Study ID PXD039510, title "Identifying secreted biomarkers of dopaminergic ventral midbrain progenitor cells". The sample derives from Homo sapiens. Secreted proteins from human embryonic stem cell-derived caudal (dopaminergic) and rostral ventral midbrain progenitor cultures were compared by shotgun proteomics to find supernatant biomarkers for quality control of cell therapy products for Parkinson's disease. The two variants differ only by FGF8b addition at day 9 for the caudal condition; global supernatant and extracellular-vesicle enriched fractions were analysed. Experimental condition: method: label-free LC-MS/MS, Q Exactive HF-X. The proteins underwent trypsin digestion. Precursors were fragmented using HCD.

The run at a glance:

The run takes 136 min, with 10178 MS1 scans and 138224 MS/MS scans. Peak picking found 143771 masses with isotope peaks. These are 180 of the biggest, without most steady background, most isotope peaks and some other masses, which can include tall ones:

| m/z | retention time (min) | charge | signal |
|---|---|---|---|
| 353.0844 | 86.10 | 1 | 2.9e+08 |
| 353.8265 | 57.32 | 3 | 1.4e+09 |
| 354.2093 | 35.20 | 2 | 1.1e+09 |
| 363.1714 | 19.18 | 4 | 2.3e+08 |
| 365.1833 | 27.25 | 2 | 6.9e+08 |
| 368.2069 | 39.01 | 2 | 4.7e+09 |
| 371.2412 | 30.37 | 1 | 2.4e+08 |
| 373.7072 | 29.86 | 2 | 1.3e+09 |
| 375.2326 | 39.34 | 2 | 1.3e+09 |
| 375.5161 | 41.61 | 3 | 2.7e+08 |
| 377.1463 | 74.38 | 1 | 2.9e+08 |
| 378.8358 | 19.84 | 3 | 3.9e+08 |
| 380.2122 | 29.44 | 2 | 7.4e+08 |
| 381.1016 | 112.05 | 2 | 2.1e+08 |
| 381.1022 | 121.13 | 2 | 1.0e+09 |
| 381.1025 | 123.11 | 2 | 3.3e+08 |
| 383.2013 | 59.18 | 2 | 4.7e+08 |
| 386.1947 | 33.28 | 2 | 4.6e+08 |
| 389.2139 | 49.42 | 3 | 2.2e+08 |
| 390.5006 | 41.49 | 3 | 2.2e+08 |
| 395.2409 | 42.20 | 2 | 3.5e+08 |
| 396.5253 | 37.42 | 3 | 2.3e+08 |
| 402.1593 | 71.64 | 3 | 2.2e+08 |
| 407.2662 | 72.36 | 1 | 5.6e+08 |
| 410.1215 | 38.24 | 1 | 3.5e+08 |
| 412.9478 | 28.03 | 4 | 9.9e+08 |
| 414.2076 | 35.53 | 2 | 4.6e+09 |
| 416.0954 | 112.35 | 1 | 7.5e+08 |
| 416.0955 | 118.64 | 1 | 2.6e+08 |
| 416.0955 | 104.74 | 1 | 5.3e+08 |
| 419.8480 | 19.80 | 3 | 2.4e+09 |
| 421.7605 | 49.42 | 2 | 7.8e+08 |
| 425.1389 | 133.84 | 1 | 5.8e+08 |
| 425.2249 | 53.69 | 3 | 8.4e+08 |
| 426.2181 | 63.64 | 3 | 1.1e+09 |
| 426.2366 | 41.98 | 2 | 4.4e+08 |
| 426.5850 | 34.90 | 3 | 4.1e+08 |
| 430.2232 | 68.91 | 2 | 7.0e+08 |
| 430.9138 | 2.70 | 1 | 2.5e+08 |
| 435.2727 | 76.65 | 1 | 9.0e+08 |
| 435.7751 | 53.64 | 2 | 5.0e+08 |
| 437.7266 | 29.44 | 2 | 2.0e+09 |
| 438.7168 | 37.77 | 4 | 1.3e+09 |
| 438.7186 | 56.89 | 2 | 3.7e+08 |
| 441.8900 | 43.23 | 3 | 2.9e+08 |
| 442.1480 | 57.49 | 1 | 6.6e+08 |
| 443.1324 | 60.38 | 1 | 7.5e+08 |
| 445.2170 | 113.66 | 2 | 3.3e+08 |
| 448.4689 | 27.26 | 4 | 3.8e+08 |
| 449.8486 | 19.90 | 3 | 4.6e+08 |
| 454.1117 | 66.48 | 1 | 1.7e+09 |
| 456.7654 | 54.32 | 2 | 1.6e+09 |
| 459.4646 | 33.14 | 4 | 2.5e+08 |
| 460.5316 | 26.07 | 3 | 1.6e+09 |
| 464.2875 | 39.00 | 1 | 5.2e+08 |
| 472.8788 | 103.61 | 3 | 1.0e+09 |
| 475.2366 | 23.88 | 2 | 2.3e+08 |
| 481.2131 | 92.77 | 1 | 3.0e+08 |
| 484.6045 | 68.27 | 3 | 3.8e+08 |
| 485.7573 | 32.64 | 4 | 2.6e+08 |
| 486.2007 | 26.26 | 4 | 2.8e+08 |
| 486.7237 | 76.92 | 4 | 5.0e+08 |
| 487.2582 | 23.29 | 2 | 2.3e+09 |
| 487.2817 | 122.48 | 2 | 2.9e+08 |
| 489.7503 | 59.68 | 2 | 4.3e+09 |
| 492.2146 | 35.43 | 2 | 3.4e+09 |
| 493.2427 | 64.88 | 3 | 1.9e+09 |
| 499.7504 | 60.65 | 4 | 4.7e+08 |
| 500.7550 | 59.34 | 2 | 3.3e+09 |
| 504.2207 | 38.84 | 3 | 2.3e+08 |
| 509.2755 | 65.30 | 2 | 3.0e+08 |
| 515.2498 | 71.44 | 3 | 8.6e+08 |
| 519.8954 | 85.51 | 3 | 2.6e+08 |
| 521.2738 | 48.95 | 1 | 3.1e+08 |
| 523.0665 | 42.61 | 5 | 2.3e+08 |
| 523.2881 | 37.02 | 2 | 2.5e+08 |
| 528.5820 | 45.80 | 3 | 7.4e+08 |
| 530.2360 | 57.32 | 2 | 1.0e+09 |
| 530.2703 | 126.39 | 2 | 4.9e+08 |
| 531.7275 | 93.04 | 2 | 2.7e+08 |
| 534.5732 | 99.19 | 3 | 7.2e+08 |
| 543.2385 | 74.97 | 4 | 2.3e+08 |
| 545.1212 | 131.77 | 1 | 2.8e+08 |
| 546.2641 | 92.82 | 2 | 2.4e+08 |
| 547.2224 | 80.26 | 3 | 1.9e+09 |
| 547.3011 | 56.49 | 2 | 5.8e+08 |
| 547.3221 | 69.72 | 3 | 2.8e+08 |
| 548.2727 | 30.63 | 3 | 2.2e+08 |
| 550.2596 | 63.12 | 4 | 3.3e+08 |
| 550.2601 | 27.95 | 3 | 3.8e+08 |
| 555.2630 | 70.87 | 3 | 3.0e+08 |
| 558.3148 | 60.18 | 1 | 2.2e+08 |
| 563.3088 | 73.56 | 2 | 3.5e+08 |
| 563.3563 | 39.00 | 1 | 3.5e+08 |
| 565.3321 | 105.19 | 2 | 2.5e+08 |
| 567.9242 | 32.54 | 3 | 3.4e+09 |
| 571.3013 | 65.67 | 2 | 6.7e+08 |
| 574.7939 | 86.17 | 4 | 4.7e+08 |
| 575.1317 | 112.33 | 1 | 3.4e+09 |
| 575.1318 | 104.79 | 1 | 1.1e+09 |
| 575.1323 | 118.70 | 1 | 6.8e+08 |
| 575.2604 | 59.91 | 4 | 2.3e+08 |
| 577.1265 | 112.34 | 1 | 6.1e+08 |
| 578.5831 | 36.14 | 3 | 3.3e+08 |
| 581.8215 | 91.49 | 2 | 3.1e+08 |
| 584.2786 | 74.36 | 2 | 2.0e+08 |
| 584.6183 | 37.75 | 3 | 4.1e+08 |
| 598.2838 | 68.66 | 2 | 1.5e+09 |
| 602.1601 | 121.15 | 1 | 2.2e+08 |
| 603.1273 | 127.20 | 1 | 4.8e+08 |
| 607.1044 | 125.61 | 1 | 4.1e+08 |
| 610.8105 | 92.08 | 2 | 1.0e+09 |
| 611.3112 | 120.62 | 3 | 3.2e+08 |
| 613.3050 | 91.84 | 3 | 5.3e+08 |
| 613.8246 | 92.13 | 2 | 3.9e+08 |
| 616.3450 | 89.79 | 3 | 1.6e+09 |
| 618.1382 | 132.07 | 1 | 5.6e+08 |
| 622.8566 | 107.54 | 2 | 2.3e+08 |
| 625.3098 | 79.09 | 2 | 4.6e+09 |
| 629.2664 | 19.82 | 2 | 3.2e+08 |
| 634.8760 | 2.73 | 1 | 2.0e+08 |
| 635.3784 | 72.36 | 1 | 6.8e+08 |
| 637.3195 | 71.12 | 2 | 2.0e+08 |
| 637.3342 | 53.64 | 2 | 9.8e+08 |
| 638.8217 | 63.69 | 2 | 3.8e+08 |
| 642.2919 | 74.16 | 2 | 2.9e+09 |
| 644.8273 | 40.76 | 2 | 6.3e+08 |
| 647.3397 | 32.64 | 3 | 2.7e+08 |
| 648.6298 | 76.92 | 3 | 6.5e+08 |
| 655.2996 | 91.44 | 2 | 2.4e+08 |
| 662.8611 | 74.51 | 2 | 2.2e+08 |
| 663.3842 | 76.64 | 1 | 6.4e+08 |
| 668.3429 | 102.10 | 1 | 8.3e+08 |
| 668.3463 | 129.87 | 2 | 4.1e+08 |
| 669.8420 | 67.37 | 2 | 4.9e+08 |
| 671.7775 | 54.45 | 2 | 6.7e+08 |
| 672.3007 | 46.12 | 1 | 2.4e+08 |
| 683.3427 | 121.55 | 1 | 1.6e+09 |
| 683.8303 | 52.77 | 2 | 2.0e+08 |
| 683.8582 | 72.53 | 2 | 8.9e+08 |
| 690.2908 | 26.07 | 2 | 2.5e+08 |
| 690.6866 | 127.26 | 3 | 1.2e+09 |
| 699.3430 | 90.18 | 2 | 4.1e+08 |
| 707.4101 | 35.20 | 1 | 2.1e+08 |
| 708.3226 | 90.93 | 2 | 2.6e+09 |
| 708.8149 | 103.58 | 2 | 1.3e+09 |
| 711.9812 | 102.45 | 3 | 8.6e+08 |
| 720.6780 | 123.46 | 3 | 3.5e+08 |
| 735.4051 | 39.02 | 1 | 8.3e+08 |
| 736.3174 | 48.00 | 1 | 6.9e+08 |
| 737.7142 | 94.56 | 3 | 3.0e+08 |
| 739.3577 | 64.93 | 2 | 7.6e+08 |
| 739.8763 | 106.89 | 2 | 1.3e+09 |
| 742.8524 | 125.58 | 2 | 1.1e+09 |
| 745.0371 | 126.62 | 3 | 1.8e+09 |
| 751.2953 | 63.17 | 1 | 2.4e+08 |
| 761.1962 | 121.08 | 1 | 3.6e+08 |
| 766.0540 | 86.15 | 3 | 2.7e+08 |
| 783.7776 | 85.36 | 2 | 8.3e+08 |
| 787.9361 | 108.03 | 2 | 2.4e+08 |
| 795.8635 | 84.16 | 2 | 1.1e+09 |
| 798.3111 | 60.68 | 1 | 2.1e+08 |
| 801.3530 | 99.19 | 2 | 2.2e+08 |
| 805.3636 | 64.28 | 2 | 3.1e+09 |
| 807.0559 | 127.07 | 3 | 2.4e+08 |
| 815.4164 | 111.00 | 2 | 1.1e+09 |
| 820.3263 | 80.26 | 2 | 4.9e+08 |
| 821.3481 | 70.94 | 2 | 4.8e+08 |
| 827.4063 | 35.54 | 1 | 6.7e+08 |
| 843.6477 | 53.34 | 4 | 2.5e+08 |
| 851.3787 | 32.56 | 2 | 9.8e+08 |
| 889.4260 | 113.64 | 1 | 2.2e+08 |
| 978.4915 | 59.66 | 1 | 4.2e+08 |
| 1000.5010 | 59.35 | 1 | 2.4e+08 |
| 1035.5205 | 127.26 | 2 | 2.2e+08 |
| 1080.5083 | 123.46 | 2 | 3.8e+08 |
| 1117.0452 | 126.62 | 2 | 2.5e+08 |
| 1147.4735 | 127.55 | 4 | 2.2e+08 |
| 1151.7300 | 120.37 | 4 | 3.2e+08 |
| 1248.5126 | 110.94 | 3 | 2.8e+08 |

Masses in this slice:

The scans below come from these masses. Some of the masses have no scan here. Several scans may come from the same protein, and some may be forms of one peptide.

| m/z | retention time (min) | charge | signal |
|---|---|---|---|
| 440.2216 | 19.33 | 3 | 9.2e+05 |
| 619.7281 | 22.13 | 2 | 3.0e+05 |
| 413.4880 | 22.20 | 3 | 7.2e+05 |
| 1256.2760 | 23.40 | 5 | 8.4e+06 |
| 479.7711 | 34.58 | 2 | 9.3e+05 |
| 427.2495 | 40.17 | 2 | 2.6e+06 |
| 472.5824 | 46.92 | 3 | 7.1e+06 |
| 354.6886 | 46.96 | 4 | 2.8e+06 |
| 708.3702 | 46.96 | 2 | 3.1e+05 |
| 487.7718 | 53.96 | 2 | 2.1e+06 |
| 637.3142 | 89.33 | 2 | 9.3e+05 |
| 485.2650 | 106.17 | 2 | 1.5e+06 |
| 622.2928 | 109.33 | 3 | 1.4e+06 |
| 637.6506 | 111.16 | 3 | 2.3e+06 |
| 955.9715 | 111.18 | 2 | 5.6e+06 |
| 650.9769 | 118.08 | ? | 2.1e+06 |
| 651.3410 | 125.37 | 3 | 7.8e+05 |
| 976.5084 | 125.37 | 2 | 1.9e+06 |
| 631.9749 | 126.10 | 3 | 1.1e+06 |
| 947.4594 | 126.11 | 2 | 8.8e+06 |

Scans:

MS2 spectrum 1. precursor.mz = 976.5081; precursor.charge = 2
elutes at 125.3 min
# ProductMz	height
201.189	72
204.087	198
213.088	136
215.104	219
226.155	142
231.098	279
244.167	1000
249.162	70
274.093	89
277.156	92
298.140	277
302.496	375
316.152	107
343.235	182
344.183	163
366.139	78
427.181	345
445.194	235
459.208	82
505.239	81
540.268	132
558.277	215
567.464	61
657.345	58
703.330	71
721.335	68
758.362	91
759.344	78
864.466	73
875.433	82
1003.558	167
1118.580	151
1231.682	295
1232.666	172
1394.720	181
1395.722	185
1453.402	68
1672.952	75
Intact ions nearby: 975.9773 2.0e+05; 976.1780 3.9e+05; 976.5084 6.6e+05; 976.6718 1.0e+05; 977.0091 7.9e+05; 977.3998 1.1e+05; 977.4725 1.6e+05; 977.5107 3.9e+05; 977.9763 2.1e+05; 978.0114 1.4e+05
Ranked matches:
- DVTELYLDGNQFTLVPK | 0.99
Source protein: Slit homolog 2 protein (SLIT2, O94813)
Fragment ions:
y2 244.17
b4-H2O 427.18
y11 1231.68
TE internal 231.10
b3-H2O 298.14
b4 445.19
b2 215.10
b5 558.28
y12 isotope 1395.72
y3 343.24
y12 1394.72
y9 1003.56
TEL internal 344.18
y10 1118.58
y2-H2O 226.16
TE-H2O internal 213.09
b5-H2O 540.27
b3 316.15
LY internal 277.16
b6-H2O 703.33
LY-CO internal 249.16
b6 721.34

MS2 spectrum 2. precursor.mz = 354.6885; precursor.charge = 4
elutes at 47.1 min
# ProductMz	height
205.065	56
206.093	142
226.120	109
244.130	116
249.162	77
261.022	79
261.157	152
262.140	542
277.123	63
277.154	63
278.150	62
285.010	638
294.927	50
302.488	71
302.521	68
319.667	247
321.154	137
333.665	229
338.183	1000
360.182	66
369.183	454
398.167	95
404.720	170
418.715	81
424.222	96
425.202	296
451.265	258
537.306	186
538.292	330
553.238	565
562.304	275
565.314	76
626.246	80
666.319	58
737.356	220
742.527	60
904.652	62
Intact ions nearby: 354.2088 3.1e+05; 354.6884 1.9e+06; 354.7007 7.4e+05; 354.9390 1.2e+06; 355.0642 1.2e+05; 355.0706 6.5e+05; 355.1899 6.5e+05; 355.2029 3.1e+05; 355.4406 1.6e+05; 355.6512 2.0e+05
Ranked matches:
- GDKDHIAVELYR | 0.99
Source protein: Slit homolog 2 protein (SLIT2, O94813)
Fragment ions:
y2 338.18
b5 553.24
b7++ 369.18
y4-H2O 562.30
y3 451.27
b6++ 333.67
b7 737.36
y2-NH3 321.15
DK internal 244.13
b4-H2O 398.17
b8++ 418.72
LY-CO internal 249.16
b10+++ 360.18
LY internal 277.15
b5++ 277.12
b6 666.32

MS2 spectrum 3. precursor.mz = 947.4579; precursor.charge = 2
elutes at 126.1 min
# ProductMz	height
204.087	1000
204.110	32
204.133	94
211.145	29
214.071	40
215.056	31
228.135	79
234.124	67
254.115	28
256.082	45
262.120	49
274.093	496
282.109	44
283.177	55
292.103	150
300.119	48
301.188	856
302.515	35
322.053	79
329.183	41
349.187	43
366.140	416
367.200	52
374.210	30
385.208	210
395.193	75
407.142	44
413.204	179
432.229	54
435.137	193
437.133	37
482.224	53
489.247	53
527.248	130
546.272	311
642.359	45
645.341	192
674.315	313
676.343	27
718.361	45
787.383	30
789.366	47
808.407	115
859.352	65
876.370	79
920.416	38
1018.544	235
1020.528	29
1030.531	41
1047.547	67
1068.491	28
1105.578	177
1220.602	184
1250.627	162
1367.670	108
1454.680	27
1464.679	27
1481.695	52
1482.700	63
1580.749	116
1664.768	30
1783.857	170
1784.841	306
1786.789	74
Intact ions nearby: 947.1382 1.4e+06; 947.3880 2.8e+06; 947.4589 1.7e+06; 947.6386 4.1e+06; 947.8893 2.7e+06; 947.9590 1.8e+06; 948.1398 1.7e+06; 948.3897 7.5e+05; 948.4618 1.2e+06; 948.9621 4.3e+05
Ranked matches:
- [Gln->pyro-Glu]-QSTLNFDSPLYVGGMPGK | 0.99
Source protein: Slit homolog 2 protein (SLIT2, O94813)
Fragment ions:
y3 301.19
b6 674.32
y6 546.27
y10 1018.54
a4 385.21
y7 645.34
y12 1220.60
b4 413.20
y11 1105.58
b5 527.25
y8 808.41
y13 1367.67
y2 204.13
LN internal 228.14
b8 876.37
b4-H2O 395.19
NF-CO internal 234.12
b8-NH3 859.35
y3-H2O 283.18
y4 432.23
y5 489.25
NF internal 262.12
b3 300.12
b3-H2O 282.11
TLN internal 329.18
PLY internal 374.21
PL internal 211.15
b10-H2O 1068.49
y14-NH3 1464.68

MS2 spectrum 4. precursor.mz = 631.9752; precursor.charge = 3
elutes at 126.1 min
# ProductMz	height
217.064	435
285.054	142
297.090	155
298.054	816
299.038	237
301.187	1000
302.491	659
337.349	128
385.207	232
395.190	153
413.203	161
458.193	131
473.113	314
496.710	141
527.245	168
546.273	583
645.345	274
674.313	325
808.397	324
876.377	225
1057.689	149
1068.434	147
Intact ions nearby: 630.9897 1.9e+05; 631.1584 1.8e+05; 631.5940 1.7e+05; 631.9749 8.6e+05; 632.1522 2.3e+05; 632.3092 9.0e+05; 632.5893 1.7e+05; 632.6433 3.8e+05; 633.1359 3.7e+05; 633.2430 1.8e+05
The same neutral mass as scan 3, at another charge and at about the same time. The peaks in common include that scan's b4, b5, b6, b8, y3, y6, y7 and y8.
Ranked matches:
- [Gln->pyro-Glu]-QSTLNFDSPLYVGGMPGK | 0.90
Source protein: Slit homolog 2 protein (SLIT2, O94813)
Fragment ions:
y3 301.19
y6 546.27
b6 674.31
y8 808.40
y7 645.35
a4 385.21
b8 876.38
b5 527.25
b4 413.20
b4-H2O 395.19

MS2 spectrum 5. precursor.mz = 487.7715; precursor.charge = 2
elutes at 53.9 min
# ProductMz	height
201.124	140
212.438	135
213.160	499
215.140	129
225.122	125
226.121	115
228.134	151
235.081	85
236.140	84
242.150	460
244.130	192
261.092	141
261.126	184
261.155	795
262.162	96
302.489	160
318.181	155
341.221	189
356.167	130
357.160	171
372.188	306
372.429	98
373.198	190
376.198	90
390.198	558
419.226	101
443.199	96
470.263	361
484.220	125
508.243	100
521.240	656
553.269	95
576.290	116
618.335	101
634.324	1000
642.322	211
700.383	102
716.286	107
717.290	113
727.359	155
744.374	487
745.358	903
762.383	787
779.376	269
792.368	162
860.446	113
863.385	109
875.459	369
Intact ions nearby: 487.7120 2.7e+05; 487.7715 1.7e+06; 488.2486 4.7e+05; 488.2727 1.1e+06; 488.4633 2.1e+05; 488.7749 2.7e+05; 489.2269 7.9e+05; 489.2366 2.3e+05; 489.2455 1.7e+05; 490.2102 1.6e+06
Ranked matches:
- VLQLMENK | 0.99
Source protein: Slit homolog 2 protein (SLIT2, O94813)
Fragment ions:
y5 634.32
y6-NH3 745.36
y2 261.16
y6 762.38
y4 521.24
y3 390.20
b2 213.16
y6-H2O 744.37
LQ internal 242.15
y7 875.46
y3-H2O 372.19
y2-NH3 244.13
b3 341.22
y4++ 261.13
ME internal 261.09

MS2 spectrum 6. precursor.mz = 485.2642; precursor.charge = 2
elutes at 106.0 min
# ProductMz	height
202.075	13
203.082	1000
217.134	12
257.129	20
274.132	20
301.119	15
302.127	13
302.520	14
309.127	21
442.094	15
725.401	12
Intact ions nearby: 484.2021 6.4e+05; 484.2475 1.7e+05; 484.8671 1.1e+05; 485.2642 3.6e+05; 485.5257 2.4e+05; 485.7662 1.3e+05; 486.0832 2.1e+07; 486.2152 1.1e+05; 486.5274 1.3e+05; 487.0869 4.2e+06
Ranked matches:
- FPFLFNGK | 0.50
- FPFIFNGK | 0.10
- other | 0.40
The I/L forms fit the peaks equally well.
Source protein: 72 kDa type IV collagenase (MMP2, P08253) (or a close relative), if the peptide is right
Fragment ions, taking the likeliest candidate:
a2 217.13
y6 725.40

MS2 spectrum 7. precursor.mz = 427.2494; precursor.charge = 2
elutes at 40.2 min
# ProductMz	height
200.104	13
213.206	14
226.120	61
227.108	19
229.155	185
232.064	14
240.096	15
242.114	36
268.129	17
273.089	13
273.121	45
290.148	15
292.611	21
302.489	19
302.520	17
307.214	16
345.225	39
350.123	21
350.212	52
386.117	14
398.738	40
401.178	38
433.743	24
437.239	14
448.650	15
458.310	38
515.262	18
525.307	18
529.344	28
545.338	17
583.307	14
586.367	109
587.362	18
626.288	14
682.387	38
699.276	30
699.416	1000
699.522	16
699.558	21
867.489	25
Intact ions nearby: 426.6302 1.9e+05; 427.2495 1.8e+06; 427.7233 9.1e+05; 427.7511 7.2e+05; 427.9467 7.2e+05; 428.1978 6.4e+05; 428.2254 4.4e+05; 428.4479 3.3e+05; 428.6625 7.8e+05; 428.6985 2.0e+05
Ranked matches:
- GPP[Oxidation]GALGLR | 0.90
Source protein: Collagen alpha-1(IX) chain (COL9A1, P20849)
Fragment ions:
y7 699.42
y6 586.37
y7++ 350.21
y8++ 398.74
y3 345.23
y4 458.31
y7-NH3 682.39
P[Oxidation]GA internal 242.11
y5 529.34
P[Oxidation]GALGL internal 525.31
b3 268.13

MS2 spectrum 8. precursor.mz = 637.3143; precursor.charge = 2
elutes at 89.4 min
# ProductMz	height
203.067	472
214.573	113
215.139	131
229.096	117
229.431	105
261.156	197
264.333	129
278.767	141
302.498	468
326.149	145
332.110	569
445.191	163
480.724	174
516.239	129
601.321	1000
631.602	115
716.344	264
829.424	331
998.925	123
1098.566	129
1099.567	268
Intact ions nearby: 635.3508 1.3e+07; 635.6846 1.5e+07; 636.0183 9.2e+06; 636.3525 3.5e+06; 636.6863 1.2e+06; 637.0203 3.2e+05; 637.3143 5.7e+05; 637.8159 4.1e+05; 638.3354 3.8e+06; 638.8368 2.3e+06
Ranked matches:
- SDELLDPEDLK | 0.99
Source protein: Anamorsin (CIAPIN1, Q6FI81)
Fragment ions:
y5 601.32
b3 332.11
b2 203.07
y7 829.42
y6 716.34
b4 445.19

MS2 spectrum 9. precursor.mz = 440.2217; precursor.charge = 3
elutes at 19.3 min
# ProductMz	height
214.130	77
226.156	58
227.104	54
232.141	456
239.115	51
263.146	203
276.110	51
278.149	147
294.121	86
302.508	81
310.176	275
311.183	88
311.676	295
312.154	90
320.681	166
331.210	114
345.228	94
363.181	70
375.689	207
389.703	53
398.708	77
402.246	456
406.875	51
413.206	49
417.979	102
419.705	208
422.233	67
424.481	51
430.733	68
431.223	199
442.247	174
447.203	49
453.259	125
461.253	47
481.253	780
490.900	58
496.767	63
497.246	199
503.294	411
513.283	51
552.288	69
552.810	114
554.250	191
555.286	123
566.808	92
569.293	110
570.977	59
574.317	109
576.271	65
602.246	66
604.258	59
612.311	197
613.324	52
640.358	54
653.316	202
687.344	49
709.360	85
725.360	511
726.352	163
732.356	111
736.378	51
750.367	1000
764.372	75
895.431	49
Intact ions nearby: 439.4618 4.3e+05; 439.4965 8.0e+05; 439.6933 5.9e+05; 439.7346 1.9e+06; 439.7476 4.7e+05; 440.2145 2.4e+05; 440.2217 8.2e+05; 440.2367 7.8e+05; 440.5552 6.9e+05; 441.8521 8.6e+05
Ranked matches:
- RGPP[Oxidation]GP[Oxidation]P[Oxidation]GP[Oxidation]P[Oxidation]GPR | 0.65
- RGPP[Oxidation]GP[Oxidation]P[Oxidation]GPP[Oxidation]GP[Oxidation]R | 0.05
- other | 0.30
The site of the modification is ambiguous.
Source protein: Collagen alpha-1(IX) chain (COL9A1, P20849) (or a close relative), if the peptide is right
Fragment ions, taking the likeliest candidate:
b5 481.25
y7 725.36
y8++ 419.71
y6 612.31
y4 442.25
y5++ 278.15
a5 453.26
y5 555.29
b3 311.18
b2 214.13
b8 764.37
y7++ 363.18
a8 736.38
y9 895.43

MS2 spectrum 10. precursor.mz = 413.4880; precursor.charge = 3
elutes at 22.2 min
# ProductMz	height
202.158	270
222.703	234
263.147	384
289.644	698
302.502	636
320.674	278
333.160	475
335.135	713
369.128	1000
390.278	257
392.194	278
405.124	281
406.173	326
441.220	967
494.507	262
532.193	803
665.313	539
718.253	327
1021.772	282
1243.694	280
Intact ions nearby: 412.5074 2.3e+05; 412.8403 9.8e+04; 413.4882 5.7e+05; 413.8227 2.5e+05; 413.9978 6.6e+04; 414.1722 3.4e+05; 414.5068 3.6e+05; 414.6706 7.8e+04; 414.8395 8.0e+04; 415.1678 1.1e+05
Ranked matches:
- YGNADGEYC[Cysteinyl]K | 0.90
Source protein: 72 kDa type IV collagenase (MMP2, P08253)
Fragment ions:
y2 369.13
y3 532.19
b3 335.14
y5 718.25
b4 406.17

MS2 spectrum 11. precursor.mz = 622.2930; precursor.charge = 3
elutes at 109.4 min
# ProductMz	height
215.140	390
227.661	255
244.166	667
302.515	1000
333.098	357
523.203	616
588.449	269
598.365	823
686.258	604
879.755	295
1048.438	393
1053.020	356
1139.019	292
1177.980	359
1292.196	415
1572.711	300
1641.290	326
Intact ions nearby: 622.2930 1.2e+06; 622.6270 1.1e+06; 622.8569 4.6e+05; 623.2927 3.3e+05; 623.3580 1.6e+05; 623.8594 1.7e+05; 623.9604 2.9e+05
Ranked matches:
- ELAVQYLNTFYGC[Cysteinyl]PK | 0.40
- other | 0.60
Source protein: 72 kDa type IV collagenase (MMP2, P08253), if the peptide is right
Fragment ions:
y2 244.17
y4 523.20
y5 686.26
y8 1048.44
a2 215.14

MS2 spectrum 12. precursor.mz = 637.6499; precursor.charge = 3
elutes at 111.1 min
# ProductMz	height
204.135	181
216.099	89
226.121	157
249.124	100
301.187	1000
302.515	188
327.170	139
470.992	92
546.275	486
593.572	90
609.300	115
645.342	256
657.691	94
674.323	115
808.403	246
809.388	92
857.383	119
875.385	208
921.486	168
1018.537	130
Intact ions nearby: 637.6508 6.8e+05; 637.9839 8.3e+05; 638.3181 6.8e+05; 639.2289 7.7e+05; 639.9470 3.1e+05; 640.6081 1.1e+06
Against scan 4, the neutral mass is about 17.02 Da heavier. Shared peaks include that scan's y3, y6, y7 and y8.
Ranked matches:
- QSTLNFDSPLYVGGMPGK | 0.90
Source protein: Slit homolog 2 protein (SLIT2, O94813)
Fragment ions:
y3 301.19
y6 546.28
y7 645.34
y8 808.40
b8-H2O 875.39
y2 204.14
y9 921.49
y10 1018.54
b6-NH3 674.32
b2 216.10

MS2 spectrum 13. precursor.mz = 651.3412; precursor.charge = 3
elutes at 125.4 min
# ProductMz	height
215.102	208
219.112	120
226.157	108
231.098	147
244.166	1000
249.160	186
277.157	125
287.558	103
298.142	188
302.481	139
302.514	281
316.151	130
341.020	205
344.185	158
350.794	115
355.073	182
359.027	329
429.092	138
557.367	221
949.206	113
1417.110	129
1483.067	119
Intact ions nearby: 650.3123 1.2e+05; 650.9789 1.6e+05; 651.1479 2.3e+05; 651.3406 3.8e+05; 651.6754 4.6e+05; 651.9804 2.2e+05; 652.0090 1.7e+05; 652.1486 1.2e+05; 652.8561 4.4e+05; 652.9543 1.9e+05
The same neutral mass as scan 1, in a different charge state and at about the same time. Shared peaks include that scan's b2, b3 and y2.
Ranked matches:
- DVTELYLDGNQFTLVPK | 0.90
Source protein: Slit homolog 2 protein (SLIT2, O94813)
Fragment ions:
y2 244.17
y5 557.37
b2 215.10
b3-H2O 298.14
b3 316.15
y2-H2O 226.16

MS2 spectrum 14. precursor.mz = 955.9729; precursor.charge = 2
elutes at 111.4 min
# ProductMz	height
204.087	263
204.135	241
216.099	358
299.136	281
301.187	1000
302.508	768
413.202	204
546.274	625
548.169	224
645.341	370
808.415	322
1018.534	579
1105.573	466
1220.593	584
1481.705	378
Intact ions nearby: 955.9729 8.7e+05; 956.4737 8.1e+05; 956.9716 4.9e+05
Same neutral mass as scan 12, in a different charge state and at about the same time. Shared peaks include scan 12's b2, y2, y3, y6, y7, y8 and y10.
Ranked matches:
- QSTLNFDSPLYVGGMPGK | 0.99
Source protein: Slit homolog 2 protein (SLIT2, O94813)
Fragment ions:
y3 301.19
y6 546.27
y12 1220.59
y10 1018.53
y11 1105.57
y14 1481.71
y7 645.34
b2 216.10
y8 808.42
b3-H2O 299.14
y2 204.14
b4-NH3 413.20

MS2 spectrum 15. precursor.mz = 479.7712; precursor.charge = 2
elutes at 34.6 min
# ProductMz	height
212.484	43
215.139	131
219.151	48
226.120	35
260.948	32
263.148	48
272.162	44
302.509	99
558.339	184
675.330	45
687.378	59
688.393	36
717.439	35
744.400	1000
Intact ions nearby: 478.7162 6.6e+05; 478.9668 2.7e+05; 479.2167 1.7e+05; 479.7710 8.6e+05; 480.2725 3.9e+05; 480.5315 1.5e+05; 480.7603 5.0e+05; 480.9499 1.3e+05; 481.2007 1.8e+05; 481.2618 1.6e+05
Ranked matches:
- TLGEGQVVR | 0.80
- other | 0.20
Source protein: 72 kDa type IV collagenase (MMP2, P08253), if the peptide is right
Fragment ions:
y7 744.40
y5 558.34
b2 215.14
y6 687.38
b3 272.16

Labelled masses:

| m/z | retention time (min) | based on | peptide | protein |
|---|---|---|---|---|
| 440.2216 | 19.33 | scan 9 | RGPP[Oxidation]GP[Oxidation]P[Oxidation]GP[Oxidation]P[Oxidation]GPR (uncertain) | COL9A1 (or a close relative), if the peptide is right |
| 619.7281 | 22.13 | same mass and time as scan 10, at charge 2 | YGNADGEYC[Cysteinyl]K | MMP2 |
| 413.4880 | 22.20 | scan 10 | YGNADGEYC[Cysteinyl]K | MMP2 |
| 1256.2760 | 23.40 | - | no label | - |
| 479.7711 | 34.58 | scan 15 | TLGEGQVVR (uncertain) | MMP2, if the peptide is right |
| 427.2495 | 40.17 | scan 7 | GPP[Oxidation]GALGLR | COL9A1 |
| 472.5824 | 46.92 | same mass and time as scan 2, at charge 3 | GDKDHIAVELYR | SLIT2 |
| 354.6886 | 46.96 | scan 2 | GDKDHIAVELYR | SLIT2 |
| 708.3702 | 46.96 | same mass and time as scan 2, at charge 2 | GDKDHIAVELYR | SLIT2 |
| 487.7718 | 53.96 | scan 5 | VLQLMENK | SLIT2 |
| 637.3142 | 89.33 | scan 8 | SDELLDPEDLK | CIAPIN1 |
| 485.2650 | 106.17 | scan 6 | FPFLFNGK (uncertain) | MMP2 (or a close relative), if the peptide is right |
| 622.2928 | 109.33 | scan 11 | ELAVQYLNTFYGC[Cysteinyl]PK (only a guess) | MMP2, if the peptide is right |
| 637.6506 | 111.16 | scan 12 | QSTLNFDSPLYVGGMPGK | SLIT2 |
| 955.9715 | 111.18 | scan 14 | QSTLNFDSPLYVGGMPGK | SLIT2 |
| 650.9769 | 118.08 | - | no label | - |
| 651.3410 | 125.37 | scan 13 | DVTELYLDGNQFTLVPK | SLIT2 |
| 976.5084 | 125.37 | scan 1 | DVTELYLDGNQFTLVPK | SLIT2 |
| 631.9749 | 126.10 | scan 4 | [Gln->pyro-Glu]-QSTLNFDSPLYVGGMPGK | SLIT2 |
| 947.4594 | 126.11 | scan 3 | [Gln->pyro-Glu]-QSTLNFDSPLYVGGMPGK | SLIT2 |

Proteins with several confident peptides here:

- Scans 1, 2, 3, 4, 5, 12, 13 and 14: 4 peptides of Slit homolog 2 protein (SLIT2, O94813). These scans cover residues 83-90, 755-771, 1201-1212 and 1270-1287 of its 1529 residues.